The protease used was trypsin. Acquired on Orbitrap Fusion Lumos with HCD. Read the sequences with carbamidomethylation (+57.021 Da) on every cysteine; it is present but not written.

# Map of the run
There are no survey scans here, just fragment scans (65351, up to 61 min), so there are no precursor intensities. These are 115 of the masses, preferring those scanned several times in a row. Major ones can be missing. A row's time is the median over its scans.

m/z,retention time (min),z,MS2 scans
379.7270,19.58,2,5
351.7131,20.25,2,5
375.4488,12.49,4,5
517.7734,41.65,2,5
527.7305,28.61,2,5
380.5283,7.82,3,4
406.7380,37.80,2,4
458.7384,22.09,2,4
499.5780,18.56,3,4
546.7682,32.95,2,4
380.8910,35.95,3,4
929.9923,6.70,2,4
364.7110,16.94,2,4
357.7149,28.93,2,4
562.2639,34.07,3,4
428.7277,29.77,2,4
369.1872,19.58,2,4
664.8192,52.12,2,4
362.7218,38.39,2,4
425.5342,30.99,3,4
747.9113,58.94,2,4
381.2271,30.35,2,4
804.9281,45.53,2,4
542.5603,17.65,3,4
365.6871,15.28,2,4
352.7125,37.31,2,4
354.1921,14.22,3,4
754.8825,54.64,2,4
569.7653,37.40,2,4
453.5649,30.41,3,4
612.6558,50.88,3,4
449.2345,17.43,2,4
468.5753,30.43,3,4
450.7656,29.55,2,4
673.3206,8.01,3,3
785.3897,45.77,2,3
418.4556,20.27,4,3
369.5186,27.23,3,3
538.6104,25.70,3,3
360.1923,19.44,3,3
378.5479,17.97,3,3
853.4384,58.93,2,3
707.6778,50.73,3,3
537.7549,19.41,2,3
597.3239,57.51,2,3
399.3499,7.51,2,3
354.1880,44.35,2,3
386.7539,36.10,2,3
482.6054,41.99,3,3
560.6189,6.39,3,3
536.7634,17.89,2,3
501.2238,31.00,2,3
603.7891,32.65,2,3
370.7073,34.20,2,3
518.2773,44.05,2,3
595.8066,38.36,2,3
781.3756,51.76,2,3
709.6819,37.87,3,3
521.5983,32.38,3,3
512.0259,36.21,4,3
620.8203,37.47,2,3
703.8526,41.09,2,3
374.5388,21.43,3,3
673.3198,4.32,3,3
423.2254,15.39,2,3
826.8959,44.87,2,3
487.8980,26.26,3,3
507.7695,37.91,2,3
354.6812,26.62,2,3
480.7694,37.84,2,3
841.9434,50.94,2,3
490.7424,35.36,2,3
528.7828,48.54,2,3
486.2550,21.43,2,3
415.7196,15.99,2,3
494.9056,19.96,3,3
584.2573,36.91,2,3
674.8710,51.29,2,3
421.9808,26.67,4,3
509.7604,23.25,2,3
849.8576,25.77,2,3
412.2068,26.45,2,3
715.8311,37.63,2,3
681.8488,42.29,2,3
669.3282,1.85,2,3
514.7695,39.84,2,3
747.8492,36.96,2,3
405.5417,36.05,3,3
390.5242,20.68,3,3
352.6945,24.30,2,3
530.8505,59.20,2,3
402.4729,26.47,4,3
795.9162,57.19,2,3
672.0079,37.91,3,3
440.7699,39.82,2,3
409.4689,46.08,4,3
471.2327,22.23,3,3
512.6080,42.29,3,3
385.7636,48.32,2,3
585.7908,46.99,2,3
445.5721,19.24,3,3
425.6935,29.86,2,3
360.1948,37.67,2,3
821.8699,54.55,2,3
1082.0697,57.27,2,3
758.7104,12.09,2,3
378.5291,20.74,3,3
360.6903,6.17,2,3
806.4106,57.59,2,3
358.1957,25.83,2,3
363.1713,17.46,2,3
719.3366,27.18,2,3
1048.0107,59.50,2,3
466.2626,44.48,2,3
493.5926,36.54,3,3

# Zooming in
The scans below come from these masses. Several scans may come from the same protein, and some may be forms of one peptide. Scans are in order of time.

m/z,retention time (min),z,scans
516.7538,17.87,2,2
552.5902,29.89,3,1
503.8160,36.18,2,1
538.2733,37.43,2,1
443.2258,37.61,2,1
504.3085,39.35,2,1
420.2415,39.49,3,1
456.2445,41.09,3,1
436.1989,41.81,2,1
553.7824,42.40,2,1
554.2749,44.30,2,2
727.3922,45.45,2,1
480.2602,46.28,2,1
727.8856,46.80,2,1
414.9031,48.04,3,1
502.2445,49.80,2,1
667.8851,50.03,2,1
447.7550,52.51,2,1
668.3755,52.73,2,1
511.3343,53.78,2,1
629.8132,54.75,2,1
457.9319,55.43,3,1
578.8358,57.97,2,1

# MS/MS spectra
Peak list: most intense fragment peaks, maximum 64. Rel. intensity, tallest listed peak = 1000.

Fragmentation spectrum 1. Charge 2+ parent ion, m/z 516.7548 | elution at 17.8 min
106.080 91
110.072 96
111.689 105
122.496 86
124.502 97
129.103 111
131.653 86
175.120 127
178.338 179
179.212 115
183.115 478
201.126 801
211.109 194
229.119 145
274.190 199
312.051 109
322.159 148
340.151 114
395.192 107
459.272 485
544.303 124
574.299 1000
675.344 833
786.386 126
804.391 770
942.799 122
Candidates:
- EVETN(+0.98)GQVR, 99%
What each peak is: [(574.299, "y5"), (675.344, "y6"), (201.126, "a2"), (804.391, "y7"), (459.272, "y4"), (274.190, "y2"), (211.109, "b2-18"), (229.119, "b2"), (175.120, "y1"), (786.386, "y7-18"), (340.151, "b3-18")]

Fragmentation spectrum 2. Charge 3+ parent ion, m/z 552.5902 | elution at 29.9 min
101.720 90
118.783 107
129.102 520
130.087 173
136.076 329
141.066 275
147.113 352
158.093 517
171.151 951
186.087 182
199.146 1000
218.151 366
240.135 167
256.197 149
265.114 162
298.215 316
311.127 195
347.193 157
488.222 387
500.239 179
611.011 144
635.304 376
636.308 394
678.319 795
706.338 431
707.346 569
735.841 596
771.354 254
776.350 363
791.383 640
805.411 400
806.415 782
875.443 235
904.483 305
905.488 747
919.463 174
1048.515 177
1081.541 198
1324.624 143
Candidates:
- NADGSYEKLDSEEAK, 99%
What each peak is: [(678.319, "y12(2+)"), (791.383, "y7"), (735.841, "y13(2+)"), (129.102, "y1-18"), (158.093, "a2"), (218.151, "y2"), (147.113, "y1"), (136.076, "Y immonium"), (771.354, "y14(2+)"), (186.087, "b2"), (1048.515, "y9"), (919.463, "y8"), (130.087, "y1-17"), (347.193, "y3")]
Likely co-fragmented peptide: VVVVAGETGSGK (2+, m/z 551.82): b2 199.146, b3 298.215, y7 635.304, y8 706.338, y9 805.411

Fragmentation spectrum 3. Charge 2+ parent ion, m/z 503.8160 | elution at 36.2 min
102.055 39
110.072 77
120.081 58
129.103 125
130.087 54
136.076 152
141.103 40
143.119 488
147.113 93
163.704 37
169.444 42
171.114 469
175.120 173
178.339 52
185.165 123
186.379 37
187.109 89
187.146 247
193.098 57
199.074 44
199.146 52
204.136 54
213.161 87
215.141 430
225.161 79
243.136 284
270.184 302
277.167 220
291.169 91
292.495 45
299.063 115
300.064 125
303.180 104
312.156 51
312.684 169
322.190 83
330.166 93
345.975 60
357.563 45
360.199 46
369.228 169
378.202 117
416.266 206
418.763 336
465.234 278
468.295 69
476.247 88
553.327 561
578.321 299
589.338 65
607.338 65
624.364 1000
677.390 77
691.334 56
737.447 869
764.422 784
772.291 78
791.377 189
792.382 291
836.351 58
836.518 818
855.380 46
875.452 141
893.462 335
Candidates:
- AVVLAHIQR, 99%
What each peak is: [(624.364, "y5"), (737.447, "y6"), (836.518, "y7"), (553.327, "y4"), (143.119, "a2"), (171.114, "b2"), (418.763, "y7(2+)"), (270.184, "b3"), (277.167, "y4(2+)"), (416.266, "y3"), (175.120, "y1"), (312.684, "y5(2+)"), (369.228, "y6(2+)"), (185.165, "int(VL-28)"), (303.180, "y2"), (213.161, "int(VL)"), (322.190, "int(LAH)"), (110.072, "H immonium"), (468.295, "y8(2+)"), (607.338, "y5-17"), (199.146, "int(VV)")]
Likely co-fragmented peptide: IESVLSSSGK (2+, m/z 503.78): y1 147.113, y2 204.136, b2 243.136, y3 291.169, y4 378.202, y5 465.234, y6 578.321, y7 677.390, y8 764.422, y9 893.462

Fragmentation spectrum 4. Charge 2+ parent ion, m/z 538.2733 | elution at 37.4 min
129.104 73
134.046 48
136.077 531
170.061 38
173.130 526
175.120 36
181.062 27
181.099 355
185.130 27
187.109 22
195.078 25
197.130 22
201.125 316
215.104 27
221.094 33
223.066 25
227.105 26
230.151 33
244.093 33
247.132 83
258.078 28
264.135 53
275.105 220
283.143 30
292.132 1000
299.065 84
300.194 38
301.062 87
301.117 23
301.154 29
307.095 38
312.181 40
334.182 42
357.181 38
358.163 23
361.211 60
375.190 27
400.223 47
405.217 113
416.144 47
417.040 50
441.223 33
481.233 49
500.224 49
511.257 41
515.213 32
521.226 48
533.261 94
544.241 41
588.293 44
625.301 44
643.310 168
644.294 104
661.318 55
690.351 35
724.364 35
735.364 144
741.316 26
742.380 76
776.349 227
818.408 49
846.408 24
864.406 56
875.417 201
Candidates:
- SLVDQGDKVD, 99%
What each peak is: [(173.130, "a2"), (201.125, "b2"), (776.349, "y7"), (875.417, "y8"), (643.310, "y6-18"), (644.294, "y6-17"), (533.261, "y5"), (361.211, "y3"), (661.318, "y6"), (134.046, "y1"), (416.144, "int(DQGD)"), (400.223, "int(GDKV)"), (300.194, "b3"), (301.154, "int(GDK)"), (215.104, "y2-18"), (301.117, "int(DQG)")]

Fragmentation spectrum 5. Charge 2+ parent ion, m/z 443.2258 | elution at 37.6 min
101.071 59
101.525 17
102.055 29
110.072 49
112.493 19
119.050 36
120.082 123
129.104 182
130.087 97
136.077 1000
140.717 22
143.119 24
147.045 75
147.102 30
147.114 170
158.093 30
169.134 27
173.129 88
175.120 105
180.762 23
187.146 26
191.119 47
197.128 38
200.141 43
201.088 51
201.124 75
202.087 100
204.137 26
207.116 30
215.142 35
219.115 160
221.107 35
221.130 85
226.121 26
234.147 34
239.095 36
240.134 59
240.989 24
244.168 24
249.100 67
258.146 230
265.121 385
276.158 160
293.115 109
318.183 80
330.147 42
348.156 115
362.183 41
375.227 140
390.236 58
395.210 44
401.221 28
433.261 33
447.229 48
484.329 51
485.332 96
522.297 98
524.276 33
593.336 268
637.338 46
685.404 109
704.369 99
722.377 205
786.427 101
Candidates:
- YEAFVEK, 99%
What each peak is: [(136.077, "Y immonium"), (265.121, "a2"), (593.336, "y5"), (258.146, "y2-18"), (722.377, "y6"), (129.104, "y1-18"), (147.114, "y1"), (276.158, "y2"), (219.115, "int(AF)"), (375.227, "y3"), (120.082, "F immonium"), (348.156, "int(EAF)"), (293.115, "b2"), (704.369, "y6-18"), (522.297, "y4"), (130.087, "y1-17"), (318.183, "int(AFV)"), (201.088, "int(EA)"), (447.229, "int(EAFV)"), (191.119, "int(AF-28)"), (330.147, "int(EAF-18)"), (102.055, "E immonium")]

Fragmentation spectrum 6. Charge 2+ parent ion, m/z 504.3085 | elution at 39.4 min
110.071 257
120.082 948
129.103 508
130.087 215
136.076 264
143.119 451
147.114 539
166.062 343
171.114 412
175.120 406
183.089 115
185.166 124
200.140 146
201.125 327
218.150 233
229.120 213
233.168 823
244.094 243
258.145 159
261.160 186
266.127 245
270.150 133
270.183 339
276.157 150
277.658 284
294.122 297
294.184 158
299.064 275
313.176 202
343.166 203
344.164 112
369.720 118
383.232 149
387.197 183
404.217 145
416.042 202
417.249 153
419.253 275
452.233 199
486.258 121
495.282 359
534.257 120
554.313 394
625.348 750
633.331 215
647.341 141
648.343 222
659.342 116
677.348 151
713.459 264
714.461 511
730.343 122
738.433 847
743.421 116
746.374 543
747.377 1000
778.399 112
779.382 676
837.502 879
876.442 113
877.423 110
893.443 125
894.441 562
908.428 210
Relative to scan 3, this peptide measures about 0.99 Da heavier. Recurring here: that scan's b2, b3 and y1. Moved by the same mass, divided by the ion's charge: scan 3's y3 to 417.249, y4 to 554.313, y4(2+) to 277.658, y5 to 625.348, y5(2+) to 313.176.
Candidates:
- AVVLAHIQ(+0.98)R, 98%
What each peak is: [(837.502, "y7"), (738.433, "y6"), (625.348, "y5"), (143.119, "a2"), (171.114, "b2"), (175.120, "y1"), (554.313, "y4"), (270.183, "b3"), (277.658, "y4(2+)"), (419.253, "y7(2+)"), (110.071, "H immonium"), (313.176, "y5(2+)"), (417.249, "y3"), (369.720, "y6(2+)")]

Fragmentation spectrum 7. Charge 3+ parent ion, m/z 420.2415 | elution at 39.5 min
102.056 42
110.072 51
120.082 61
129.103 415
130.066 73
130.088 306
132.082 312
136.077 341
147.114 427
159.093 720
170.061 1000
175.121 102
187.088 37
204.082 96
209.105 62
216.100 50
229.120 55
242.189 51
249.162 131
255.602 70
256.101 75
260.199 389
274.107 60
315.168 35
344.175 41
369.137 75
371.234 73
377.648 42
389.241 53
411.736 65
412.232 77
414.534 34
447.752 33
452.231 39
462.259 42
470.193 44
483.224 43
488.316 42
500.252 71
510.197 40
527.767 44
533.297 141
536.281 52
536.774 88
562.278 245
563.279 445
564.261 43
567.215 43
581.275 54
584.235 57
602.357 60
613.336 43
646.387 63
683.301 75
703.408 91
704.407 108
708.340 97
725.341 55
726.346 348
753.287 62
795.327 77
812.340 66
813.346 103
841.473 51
Candidates:
- NKEQILASDLK, 99%
What each peak is: [(147.114, "y1"), (129.103, "y1-18"), (260.199, "y2"), (130.088, "y1-17"), (533.297, "y5"), (371.234, "y7-18(2+)"), (500.252, "b4"), (646.387, "y6"), (242.189, "y2-18"), (483.224, "b4-17"), (613.336, "b5"), (462.259, "y4"), (102.056, "E immonium")]

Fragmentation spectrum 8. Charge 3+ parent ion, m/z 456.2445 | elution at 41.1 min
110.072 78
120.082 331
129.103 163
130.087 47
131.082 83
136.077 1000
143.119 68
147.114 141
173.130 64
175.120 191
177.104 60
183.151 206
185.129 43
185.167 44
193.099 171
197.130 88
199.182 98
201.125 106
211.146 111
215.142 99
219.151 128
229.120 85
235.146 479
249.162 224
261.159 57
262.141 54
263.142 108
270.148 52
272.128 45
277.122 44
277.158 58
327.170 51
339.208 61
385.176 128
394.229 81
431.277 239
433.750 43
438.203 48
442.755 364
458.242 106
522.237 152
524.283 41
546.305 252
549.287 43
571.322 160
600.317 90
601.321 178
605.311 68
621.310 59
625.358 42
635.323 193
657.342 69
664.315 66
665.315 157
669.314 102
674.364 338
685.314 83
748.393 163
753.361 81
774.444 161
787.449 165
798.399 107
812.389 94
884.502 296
Candidates:
- YVGYPLQN(+0.98)QKR, 95%
What each peak is: [(136.077, "Y immonium"), (235.146, "a2"), (442.755, "y7(2+)"), (674.364, "y5"), (884.502, "y7"), (546.305, "y4"), (431.277, "y3"), (183.151, "int(PL-28)"), (175.120, "y1"), (787.449, "y6"), (211.146, "int(PL)"), (263.142, "b2"), (394.229, "y6(2+)"), (657.342, "y5-17"), (339.208, "int(PLQ)"), (524.283, "y8(2+)")]

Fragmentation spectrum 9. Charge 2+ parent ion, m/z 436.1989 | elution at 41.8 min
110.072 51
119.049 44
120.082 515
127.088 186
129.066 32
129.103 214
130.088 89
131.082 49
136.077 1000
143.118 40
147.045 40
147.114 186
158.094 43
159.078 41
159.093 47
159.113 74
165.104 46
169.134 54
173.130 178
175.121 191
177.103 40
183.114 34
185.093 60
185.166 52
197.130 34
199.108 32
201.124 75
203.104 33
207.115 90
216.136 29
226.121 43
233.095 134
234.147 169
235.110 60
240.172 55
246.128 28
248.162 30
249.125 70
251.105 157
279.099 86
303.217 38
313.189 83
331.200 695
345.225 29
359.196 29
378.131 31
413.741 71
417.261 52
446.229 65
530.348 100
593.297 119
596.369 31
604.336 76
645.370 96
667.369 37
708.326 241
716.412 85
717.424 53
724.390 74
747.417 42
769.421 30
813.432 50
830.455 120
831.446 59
Candidates:
- YDFDPSK, 99%
What each peak is: [(136.077, "Y immonium"), (331.200, "y3"), (120.082, "F immonium"), (708.326, "y6"), (129.103, "y1-18"), (147.114, "y1"), (234.147, "y2"), (251.105, "a2"), (593.297, "y5"), (130.088, "y1-17"), (279.099, "b2"), (313.189, "y3-18"), (446.229, "y4"), (185.093, "int(PS)"), (378.131, "int(DFD)"), (216.136, "y2-18")]

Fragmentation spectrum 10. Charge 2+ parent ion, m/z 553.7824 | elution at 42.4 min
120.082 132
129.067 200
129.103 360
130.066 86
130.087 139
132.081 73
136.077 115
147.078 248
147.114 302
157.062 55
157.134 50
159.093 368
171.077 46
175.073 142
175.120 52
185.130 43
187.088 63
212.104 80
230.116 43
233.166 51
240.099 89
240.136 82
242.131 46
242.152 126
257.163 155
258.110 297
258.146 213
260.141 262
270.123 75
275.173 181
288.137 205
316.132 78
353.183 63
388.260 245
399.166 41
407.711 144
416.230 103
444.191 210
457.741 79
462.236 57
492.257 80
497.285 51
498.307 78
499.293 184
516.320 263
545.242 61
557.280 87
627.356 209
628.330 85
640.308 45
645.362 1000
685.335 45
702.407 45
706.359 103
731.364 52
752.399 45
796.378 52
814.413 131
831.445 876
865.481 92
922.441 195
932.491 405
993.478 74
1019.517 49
Candidates:
- SSTWEQLQK, 99%
What each peak is: [(645.362, "y5"), (831.445, "y6"), (932.491, "y7"), (159.093, "W immonium"), (129.103, "y1-18"), (147.114, "y1"), (258.110, "b3-18"), (516.320, "y4"), (260.141, "int(TW-28)"), (147.078, "a2"), (388.260, "y3"), (258.146, "y2-17"), (444.191, "b4-18"), (627.356, "y5-18"), (288.137, "int(TW)"), (499.293, "y4-17"), (275.173, "y2"), (257.163, "y2-18"), (407.711, "y6-17(2+)"), (175.073, "b2"), (130.087, "y1-17"), (814.413, "y6-17"), (242.152, "int(QL)"), (416.230, "y6(2+)"), (557.280, "int(WEQL)"), (628.330, "y5-17"), (457.741, "y7-18(2+)"), (316.132, "int(WE)"), (498.307, "y4-18"), (545.242, "int(TWEQ)"), (157.062, "b2-18"), (1019.517, "y8")]

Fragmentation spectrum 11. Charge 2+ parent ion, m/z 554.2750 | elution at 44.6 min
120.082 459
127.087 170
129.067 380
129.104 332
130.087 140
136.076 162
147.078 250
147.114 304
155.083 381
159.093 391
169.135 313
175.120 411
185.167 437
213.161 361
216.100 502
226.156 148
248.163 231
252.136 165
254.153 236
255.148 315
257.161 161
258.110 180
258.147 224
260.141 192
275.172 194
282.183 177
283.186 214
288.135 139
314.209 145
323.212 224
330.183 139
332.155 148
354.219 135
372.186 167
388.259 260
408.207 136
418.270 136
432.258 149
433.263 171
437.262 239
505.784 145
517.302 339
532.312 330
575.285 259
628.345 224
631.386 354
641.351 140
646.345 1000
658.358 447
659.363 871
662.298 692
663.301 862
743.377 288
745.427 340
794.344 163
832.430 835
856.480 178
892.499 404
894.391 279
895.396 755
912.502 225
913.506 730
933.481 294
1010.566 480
Against scan 10, the neutral mass is about 0.99 Da heavier. The peaks in common include that scan's y1, y2 and y3. Shifted by that mass: that scan's y4 to 517.302, y5 to 646.345, y6 to 832.430, y7 to 933.481.
Candidates:
- SSTWEQ(+0.98)LQK, 99%
What each peak is: [(646.345, "y5"), (832.430, "y6"), (159.093, "W immonium"), (517.302, "y4"), (129.104, "y1-18"), (147.114, "y1"), (933.481, "y7"), (388.259, "y3"), (147.078, "a2"), (258.147, "y2-17"), (275.172, "y2"), (258.110, "b3-18"), (257.161, "y2-18"), (130.087, "y1-17"), (408.207, "y6-17(2+)")]

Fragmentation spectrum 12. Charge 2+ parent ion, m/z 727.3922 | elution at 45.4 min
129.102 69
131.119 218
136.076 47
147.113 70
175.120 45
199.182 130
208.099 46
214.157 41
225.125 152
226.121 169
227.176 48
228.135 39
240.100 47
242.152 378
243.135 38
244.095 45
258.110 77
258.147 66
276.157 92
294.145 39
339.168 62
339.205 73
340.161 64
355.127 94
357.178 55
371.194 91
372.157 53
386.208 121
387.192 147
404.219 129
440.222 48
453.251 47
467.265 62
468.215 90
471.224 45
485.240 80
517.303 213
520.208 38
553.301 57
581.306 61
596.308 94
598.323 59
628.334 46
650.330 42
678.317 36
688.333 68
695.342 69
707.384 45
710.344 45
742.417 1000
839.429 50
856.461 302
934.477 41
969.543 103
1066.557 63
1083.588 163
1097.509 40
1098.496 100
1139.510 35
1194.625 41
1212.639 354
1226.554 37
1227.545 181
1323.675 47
Candidates:
- LQENLNPQIQEK, 99%
What each peak is: [(742.417, "y6"), (242.152, "b2"), (1212.639, "y10"), (856.461, "y7"), (517.303, "y4"), (226.121, "int(PQ)"), (1083.588, "y9"), (225.125, "b2-17"), (387.192, "y3-17"), (404.219, "y3"), (386.208, "y3-18"), (969.543, "y8"), (596.308, "int(PQIQE)"), (276.157, "y2"), (371.194, "b3"), (468.215, "b4-17"), (485.240, "b4"), (258.110, "int(QE)"), (339.205, "int(PQI)"), (147.113, "y1"), (129.102, "y1-18"), (695.342, "b6-17"), (258.147, "y2-18"), (1066.557, "y9-17"), (467.265, "int(PQIQ)"), (339.168, "int(ENL-18)"), (581.306, "b5-17"), (598.323, "b5"), (357.178, "int(ENL)"), (372.157, "int(QEN)"), (839.429, "y7-17"), (1323.675, "y11-17"), (240.100, "int(QE-18)"), (453.251, "int(LNPQ)"), (628.334, "y5-17"), (244.095, "int(EN)"), (471.224, "int(ENLN)"), (1194.625, "y10-18"), (214.157, "a2"), (228.135, "int(NL)")]

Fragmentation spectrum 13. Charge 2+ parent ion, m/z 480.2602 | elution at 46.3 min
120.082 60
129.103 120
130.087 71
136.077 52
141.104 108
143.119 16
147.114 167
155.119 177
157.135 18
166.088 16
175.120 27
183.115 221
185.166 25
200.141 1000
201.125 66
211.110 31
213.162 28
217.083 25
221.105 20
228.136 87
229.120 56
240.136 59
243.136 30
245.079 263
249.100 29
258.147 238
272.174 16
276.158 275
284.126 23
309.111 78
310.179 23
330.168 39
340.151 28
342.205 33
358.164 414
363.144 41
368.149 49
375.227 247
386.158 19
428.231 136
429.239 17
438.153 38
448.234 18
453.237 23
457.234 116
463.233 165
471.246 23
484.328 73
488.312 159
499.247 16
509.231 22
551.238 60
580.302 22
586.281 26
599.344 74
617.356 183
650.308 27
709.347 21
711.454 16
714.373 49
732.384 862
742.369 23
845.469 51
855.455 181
Candidates:
- NIDELVEK, 99%
What each peak is: [(200.141, "a2"), (732.384, "y6"), (358.164, "int(IDE)"), (276.158, "y2"), (245.079, "int(DE)"), (375.227, "y3"), (258.147, "y2-18"), (617.356, "y5"), (147.114, "y1"), (488.312, "y4"), (129.103, "y1-18"), (457.234, "int(DELV)"), (228.136, "b2"), (599.344, "y5-18"), (130.087, "y1-17"), (201.125, "int(ID-28)"), (229.120, "int(ID)"), (845.469, "y7"), (714.373, "y6-18"), (342.205, "int(ELV)"), (211.110, "b2-17"), (243.136, "int(EL)"), (340.151, "int(IDE-18)"), (213.162, "int(LV)"), (185.166, "int(LV-28)"), (217.083, "int(DE-28)"), (471.246, "int(IDEL)")]

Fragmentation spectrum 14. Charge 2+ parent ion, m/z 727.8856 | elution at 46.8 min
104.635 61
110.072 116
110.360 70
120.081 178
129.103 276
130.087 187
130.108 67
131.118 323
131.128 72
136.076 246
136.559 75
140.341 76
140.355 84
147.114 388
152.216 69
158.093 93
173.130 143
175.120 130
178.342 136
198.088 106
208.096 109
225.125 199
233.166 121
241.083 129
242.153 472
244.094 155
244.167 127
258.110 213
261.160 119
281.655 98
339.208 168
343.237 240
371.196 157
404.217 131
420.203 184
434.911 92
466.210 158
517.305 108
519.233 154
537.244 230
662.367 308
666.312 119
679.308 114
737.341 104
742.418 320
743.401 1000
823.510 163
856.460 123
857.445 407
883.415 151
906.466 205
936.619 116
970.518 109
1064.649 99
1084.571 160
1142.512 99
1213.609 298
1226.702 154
Against scan 12, this peptide measures about 0.99 Da heavier. Recurring here: that scan's b2, b3, y1, y3 and y4. Moved by the same mass: scan 12's y6 to 743.401, y7 to 857.445, y8 to 970.518, y9 to 1084.571, y10 to 1213.609.
Candidates:
- LQENLNPQ(+0.98)IQEK, 85%
- LQENLN(+0.98)PQIQEK, 10%
The peaks do not settle the modification site.
What each peak is for the leading candidate: [(743.401, "y6"), (242.153, "b2"), (857.445, "y7"), (147.114, "y1"), (1213.609, "y10"), (129.103, "y1-18"), (225.125, "b2-17"), (130.087, "y1-17"), (1084.571, "y9"), (371.196, "b3"), (404.217, "y3"), (970.518, "y8"), (517.305, "y4"), (130.108, "y1-18 iso1")]

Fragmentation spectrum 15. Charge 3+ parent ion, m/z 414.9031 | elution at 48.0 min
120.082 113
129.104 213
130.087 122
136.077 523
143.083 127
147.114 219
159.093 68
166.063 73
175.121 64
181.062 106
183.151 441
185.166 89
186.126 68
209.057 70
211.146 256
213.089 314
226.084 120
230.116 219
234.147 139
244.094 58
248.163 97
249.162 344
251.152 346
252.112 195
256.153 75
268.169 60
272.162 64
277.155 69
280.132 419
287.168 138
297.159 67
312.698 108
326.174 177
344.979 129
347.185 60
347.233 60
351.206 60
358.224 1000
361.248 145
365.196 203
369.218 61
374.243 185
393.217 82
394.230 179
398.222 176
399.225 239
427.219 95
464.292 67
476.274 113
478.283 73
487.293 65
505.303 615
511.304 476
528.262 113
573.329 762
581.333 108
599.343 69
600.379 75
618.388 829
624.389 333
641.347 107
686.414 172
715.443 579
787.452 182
Candidates:
- ENVLYLHNIK, 99%
What each peak is: [(136.077, "Y immonium"), (511.304, "y4"), (624.389, "y5"), (147.114, "y1"), (129.104, "y1-18"), (374.243, "y3"), (787.452, "y6"), (394.230, "y6(2+)"), (130.087, "y1-17"), (226.084, "b2-18"), (312.698, "y5(2+)"), (256.153, "y4(2+)"), (244.094, "b2")]
Likely co-fragmented peptide: AALPDLTK (2+, m/z 414.75): b2 143.083, y2 248.163, y3 361.248, y4 476.274, y5 573.329, b6 581.333, y6 686.414

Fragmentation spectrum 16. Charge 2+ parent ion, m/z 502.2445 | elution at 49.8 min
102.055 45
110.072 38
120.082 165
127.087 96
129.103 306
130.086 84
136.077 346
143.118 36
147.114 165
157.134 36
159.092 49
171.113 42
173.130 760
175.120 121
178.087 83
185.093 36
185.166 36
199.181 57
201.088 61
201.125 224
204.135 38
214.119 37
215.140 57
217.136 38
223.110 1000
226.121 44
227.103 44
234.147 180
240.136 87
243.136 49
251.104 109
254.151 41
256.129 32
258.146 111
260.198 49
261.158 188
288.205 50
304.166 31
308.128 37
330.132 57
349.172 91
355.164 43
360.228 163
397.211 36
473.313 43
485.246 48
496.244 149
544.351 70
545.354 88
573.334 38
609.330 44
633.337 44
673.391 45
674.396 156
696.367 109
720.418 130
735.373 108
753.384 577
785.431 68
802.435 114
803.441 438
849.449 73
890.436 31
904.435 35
Candidates:
- SYGSIFDSK, 99%
What each peak is: [(223.110, "a2"), (173.130, "int(SI-28)"), (753.384, "y7"), (136.077, "Y immonium"), (129.103, "y1-18"), (201.125, "int(SI)"), (234.147, "y2"), (120.082, "F immonium"), (147.114, "y1"), (496.244, "y4"), (258.146, "int(GSI)"), (696.367, "y6"), (251.104, "b2"), (735.373, "y7-18"), (349.172, "y3"), (240.136, "int(GSI-18)"), (130.086, "y1-17"), (609.330, "y5"), (308.128, "b3")]

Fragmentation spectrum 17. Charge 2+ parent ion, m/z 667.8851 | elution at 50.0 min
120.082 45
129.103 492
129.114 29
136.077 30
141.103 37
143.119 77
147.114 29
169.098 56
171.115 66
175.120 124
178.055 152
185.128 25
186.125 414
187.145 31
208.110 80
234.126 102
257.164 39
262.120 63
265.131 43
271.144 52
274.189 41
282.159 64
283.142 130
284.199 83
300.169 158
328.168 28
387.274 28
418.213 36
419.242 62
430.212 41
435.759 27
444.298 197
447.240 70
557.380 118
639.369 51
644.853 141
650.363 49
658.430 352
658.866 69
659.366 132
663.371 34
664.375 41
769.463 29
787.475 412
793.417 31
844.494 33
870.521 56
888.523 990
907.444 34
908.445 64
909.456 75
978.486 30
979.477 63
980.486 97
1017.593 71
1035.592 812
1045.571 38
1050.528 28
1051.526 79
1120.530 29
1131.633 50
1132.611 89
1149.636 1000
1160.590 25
Candidates:
- GKNFTETIGIVR, 90%
What each peak is: [(1149.636, "y10"), (888.523, "y8"), (1035.592, "y9"), (186.125, "b2"), (787.475, "y7"), (658.430, "y6"), (444.298, "y4"), (300.169, "b3"), (659.366, "parent-17(2+)"), (283.142, "b3-17"), (175.120, "y1"), (557.380, "y5"), (234.126, "int(NF-28)"), (1132.611, "y10-17"), (447.240, "b4"), (282.159, "b3-18"), (262.120, "int(NF)"), (419.242, "a4"), (169.098, "b2-17"), (639.369, "y11(2+)"), (1131.633, "y10-18"), (120.082, "F immonium"), (274.189, "y2"), (430.212, "b4-17"), (257.164, "y2-17"), (129.114, "R immonium"), (769.463, "y7-18"), (387.274, "y3"), (435.759, "y8-18(2+)")]
Likely co-fragmented peptide: GILAADESTGSIAK (2+, m/z 666.86): y1 147.114, b2 171.115, b3 284.199, y7 663.371, y9 907.444, y10 978.486

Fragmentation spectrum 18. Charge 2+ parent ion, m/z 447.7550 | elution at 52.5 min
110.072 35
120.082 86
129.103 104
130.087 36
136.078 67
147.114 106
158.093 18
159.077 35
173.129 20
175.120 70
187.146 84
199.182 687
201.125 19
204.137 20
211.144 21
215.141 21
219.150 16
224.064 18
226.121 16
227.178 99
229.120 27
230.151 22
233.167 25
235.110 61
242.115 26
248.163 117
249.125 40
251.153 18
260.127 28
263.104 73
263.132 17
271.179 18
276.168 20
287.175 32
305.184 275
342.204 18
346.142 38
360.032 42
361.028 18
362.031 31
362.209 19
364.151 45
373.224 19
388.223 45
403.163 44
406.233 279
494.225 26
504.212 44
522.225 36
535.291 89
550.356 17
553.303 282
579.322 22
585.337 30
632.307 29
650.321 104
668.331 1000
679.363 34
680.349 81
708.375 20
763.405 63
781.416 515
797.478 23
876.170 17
Candidates:
- LLDFTGTK, 99%
What each peak is: [(668.331, "y6"), (199.182, "a2"), (781.416, "y7"), (553.303, "y5"), (406.233, "y4"), (305.184, "y3"), (248.163, "y2"), (147.114, "y1"), (650.321, "y6-18"), (129.103, "y1-18"), (227.178, "b2"), (535.291, "y5-18"), (120.082, "F immonium"), (263.104, "int(DF)"), (763.405, "y7-18"), (235.110, "int(DF-28)"), (364.151, "int(DFT)"), (388.223, "y4-18"), (249.125, "int(FT)"), (346.142, "int(DFT-18)"), (130.087, "y1-17"), (159.077, "int(TG)"), (287.175, "y3-18"), (260.127, "int(TGT)"), (229.120, "int(LD)"), (242.115, "int(TGT-18)"), (230.151, "y2-18"), (201.125, "int(LD-28)"), (342.204, "b3")]

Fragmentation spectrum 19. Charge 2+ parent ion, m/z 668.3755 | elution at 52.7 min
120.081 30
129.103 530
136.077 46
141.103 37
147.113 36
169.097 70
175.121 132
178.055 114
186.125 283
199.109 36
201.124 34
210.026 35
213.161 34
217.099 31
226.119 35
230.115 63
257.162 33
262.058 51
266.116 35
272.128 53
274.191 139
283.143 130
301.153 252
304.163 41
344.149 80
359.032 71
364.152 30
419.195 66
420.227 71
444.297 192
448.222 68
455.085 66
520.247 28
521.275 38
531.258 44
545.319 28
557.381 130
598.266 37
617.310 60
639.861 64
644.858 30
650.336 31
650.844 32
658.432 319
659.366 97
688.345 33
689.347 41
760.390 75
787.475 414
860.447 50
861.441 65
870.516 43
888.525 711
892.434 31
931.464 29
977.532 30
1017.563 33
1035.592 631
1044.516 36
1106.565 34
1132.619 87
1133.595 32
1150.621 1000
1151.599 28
Against scan 17, this peptide measures about 0.98 Da heavier. Shared peaks include that scan's y1, y2, y4, y5, y6, y7, y8 and y9. Moved by the same mass, divided by the ion's charge: scan 17's b3 to 301.153, b4 to 448.222, y10 to 1150.621, y11(2+) to 639.861.
Candidates:
- GKN(+0.98)FTETIGIVR, 99%
What each peak is: [(1150.621, "y10"), (888.525, "y8"), (1035.592, "y9"), (787.475, "y7"), (658.432, "y6"), (186.125, "b2"), (301.153, "b3"), (444.297, "y4"), (274.191, "y2"), (175.121, "y1"), (283.143, "b3-18"), (557.381, "y5"), (659.366, "parent-18(2+)"), (1132.619, "y10-18"), (420.227, "a4"), (169.097, "b2-17"), (448.222, "b4"), (639.861, "y11(2+)"), (531.258, "b5-18"), (870.516, "y8-18"), (213.161, "int(IV)"), (257.162, "y2-17"), (1133.595, "y10-17"), (120.081, "F immonium"), (364.152, "int(N(+0.98)FT)"), (931.464, "b9-18")]

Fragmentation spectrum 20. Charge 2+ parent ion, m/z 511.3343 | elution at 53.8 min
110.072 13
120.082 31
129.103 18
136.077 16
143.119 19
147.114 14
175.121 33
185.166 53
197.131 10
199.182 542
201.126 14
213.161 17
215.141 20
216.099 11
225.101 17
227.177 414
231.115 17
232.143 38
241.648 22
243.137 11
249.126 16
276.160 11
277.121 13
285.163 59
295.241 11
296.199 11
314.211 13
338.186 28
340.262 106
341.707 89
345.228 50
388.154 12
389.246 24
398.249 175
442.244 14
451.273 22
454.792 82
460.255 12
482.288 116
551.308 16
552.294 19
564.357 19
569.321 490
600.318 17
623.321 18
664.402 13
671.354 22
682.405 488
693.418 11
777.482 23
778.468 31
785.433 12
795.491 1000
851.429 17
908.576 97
Candidates:
- IILLSHLGR, 98%
What each peak is: [(795.491, "y7"), (199.182, "a2"), (569.321, "y5"), (682.405, "y6"), (227.177, "b2"), (398.249, "y7(2+)"), (482.288, "y4"), (340.262, "b3"), (908.576, "y8"), (341.707, "y6(2+)"), (454.792, "y8(2+)"), (285.163, "y5(2+)"), (345.228, "y3"), (232.143, "y2"), (175.121, "y1"), (778.468, "y7-17"), (338.186, "int(LSH)"), (389.246, "y7-18(2+)"), (777.482, "y7-18"), (451.273, "int(LLSH)"), (241.648, "y4(2+)"), (552.294, "y5-17"), (225.101, "int(SH)"), (551.308, "y5-18"), (201.126, "int(LS)"), (314.211, "int(LLS)"), (110.072, "H immonium"), (664.402, "y6-18"), (276.160, "y5-18(2+)"), (296.199, "int(LLS-18)")]

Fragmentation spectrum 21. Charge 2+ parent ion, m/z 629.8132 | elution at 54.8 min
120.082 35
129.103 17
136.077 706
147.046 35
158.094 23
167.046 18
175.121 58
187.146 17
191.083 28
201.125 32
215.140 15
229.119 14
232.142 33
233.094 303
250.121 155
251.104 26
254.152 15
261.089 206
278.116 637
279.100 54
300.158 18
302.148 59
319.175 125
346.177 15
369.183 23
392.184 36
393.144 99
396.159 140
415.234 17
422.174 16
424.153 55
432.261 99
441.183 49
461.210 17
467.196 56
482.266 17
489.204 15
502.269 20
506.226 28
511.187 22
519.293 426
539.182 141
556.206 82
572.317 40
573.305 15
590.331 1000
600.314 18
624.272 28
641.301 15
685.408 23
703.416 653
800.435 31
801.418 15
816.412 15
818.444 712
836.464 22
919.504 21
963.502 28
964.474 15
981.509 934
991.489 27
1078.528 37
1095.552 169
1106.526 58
Candidates:
- YNYDIASISGR, 99%
What each peak is: [(590.331, "y6"), (981.509, "y9"), (818.444, "y8"), (136.077, "Y immonium"), (703.416, "y7"), (278.116, "b2"), (519.293, "y5"), (261.089, "b2-17"), (1095.552, "y10"), (250.121, "a2"), (539.182, "b4-17"), (319.175, "y3"), (432.261, "y4"), (393.144, "int(NYD)"), (556.206, "b4"), (302.148, "y3-17"), (175.121, "y1"), (424.153, "b3-17"), (279.100, "int(YD)"), (441.183, "b3"), (572.317, "y6-18"), (1078.528, "y10-17"), (392.184, "int(YDI)"), (232.142, "y2"), (201.125, "int(SI)"), (800.435, "y8-18"), (963.502, "y9-18"), (506.226, "int(NYDI)"), (251.104, "int(YD-28)"), (685.408, "y7-18"), (158.094, "y1-17"), (502.269, "y5-17"), (300.158, "int(DIA)"), (415.234, "y4-17"), (801.418, "y8-17"), (964.474, "y9-17"), (573.305, "y6-17"), (229.119, "int(DI)")]

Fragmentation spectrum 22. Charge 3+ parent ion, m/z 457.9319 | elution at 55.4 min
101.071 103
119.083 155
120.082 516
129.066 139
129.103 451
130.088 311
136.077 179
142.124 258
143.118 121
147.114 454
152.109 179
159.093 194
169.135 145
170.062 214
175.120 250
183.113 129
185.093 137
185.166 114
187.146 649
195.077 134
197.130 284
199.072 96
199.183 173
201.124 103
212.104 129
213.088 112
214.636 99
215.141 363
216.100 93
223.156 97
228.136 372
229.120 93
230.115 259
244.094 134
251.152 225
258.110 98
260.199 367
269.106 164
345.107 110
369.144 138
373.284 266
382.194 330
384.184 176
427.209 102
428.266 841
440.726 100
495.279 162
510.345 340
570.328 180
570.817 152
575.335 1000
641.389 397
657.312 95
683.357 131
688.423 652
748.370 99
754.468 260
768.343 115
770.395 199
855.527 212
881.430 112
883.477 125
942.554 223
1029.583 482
Candidates:
- LTQSSTLMHLLK, 99%
What each peak is: [(428.266, "y7(2+)"), (187.146, "y3(2+)"), (1029.583, "y9"), (147.114, "y1"), (129.103, "y1-18"), (641.389, "y5"), (260.199, "y2"), (215.141, "b2"), (510.345, "y4"), (382.194, "int(LMH)"), (130.088, "y1-17"), (197.130, "b2-18"), (373.284, "y3"), (754.468, "y6"), (942.554, "y8"), (855.527, "y7"), (495.279, "int(LMHL)"), (570.817, "y10-17(2+)"), (101.071, "Q immonium")]

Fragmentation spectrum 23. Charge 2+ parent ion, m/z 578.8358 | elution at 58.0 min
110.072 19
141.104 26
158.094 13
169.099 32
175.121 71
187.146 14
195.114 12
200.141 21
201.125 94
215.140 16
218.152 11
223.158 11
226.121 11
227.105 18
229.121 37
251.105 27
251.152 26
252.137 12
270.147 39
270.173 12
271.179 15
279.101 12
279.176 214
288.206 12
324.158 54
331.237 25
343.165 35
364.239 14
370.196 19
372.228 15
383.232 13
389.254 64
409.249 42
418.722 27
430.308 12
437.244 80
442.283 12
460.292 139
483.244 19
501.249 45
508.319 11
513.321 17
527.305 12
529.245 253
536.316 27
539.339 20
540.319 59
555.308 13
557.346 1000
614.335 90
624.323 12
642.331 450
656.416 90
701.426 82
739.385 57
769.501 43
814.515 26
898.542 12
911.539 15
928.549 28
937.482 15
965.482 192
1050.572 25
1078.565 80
Candidates:
- DLNIGDVVLAK, 90%
What each peak is: [(201.125, "a2"), (701.426, "y7"), (229.121, "b2"), (343.165, "b3"), (928.549, "y9"), (814.515, "y8"), (331.237, "y3"), (200.141, "y2-18"), (430.308, "y4"), (218.152, "y2")]

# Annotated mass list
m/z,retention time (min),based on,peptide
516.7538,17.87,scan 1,EVETN(+0.98)GQVR
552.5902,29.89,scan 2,NADGSYEKLDSEEAK
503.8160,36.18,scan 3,AVVLAHIQR
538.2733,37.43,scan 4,SLVDQGDKVD
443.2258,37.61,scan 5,YEAFVEK
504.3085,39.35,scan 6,AVVLAHIQ(+0.98)R
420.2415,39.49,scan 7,NKEQILASDLK
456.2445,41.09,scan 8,YVGYPLQN(+0.98)QKR
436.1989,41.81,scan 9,YDFDPSK
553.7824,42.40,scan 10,SSTWEQLQK
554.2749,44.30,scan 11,SSTWEQ(+0.98)LQK
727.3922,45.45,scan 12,LQENLNPQIQEK
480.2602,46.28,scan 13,NIDELVEK
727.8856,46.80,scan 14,LQENLNPQ(+0.98)IQEK (site uncertain)
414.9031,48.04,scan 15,ENVLYLHNIK
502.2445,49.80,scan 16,SYGSIFDSK
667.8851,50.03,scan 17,GKNFTETIGIVR
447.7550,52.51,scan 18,LLDFTGTK
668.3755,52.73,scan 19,GKN(+0.98)FTETIGIVR
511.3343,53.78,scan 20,IILLSHLGR
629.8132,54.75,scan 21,YNYDIASISGR
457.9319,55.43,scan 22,LTQSSTLMHLLK
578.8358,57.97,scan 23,DLNIGDVVLAK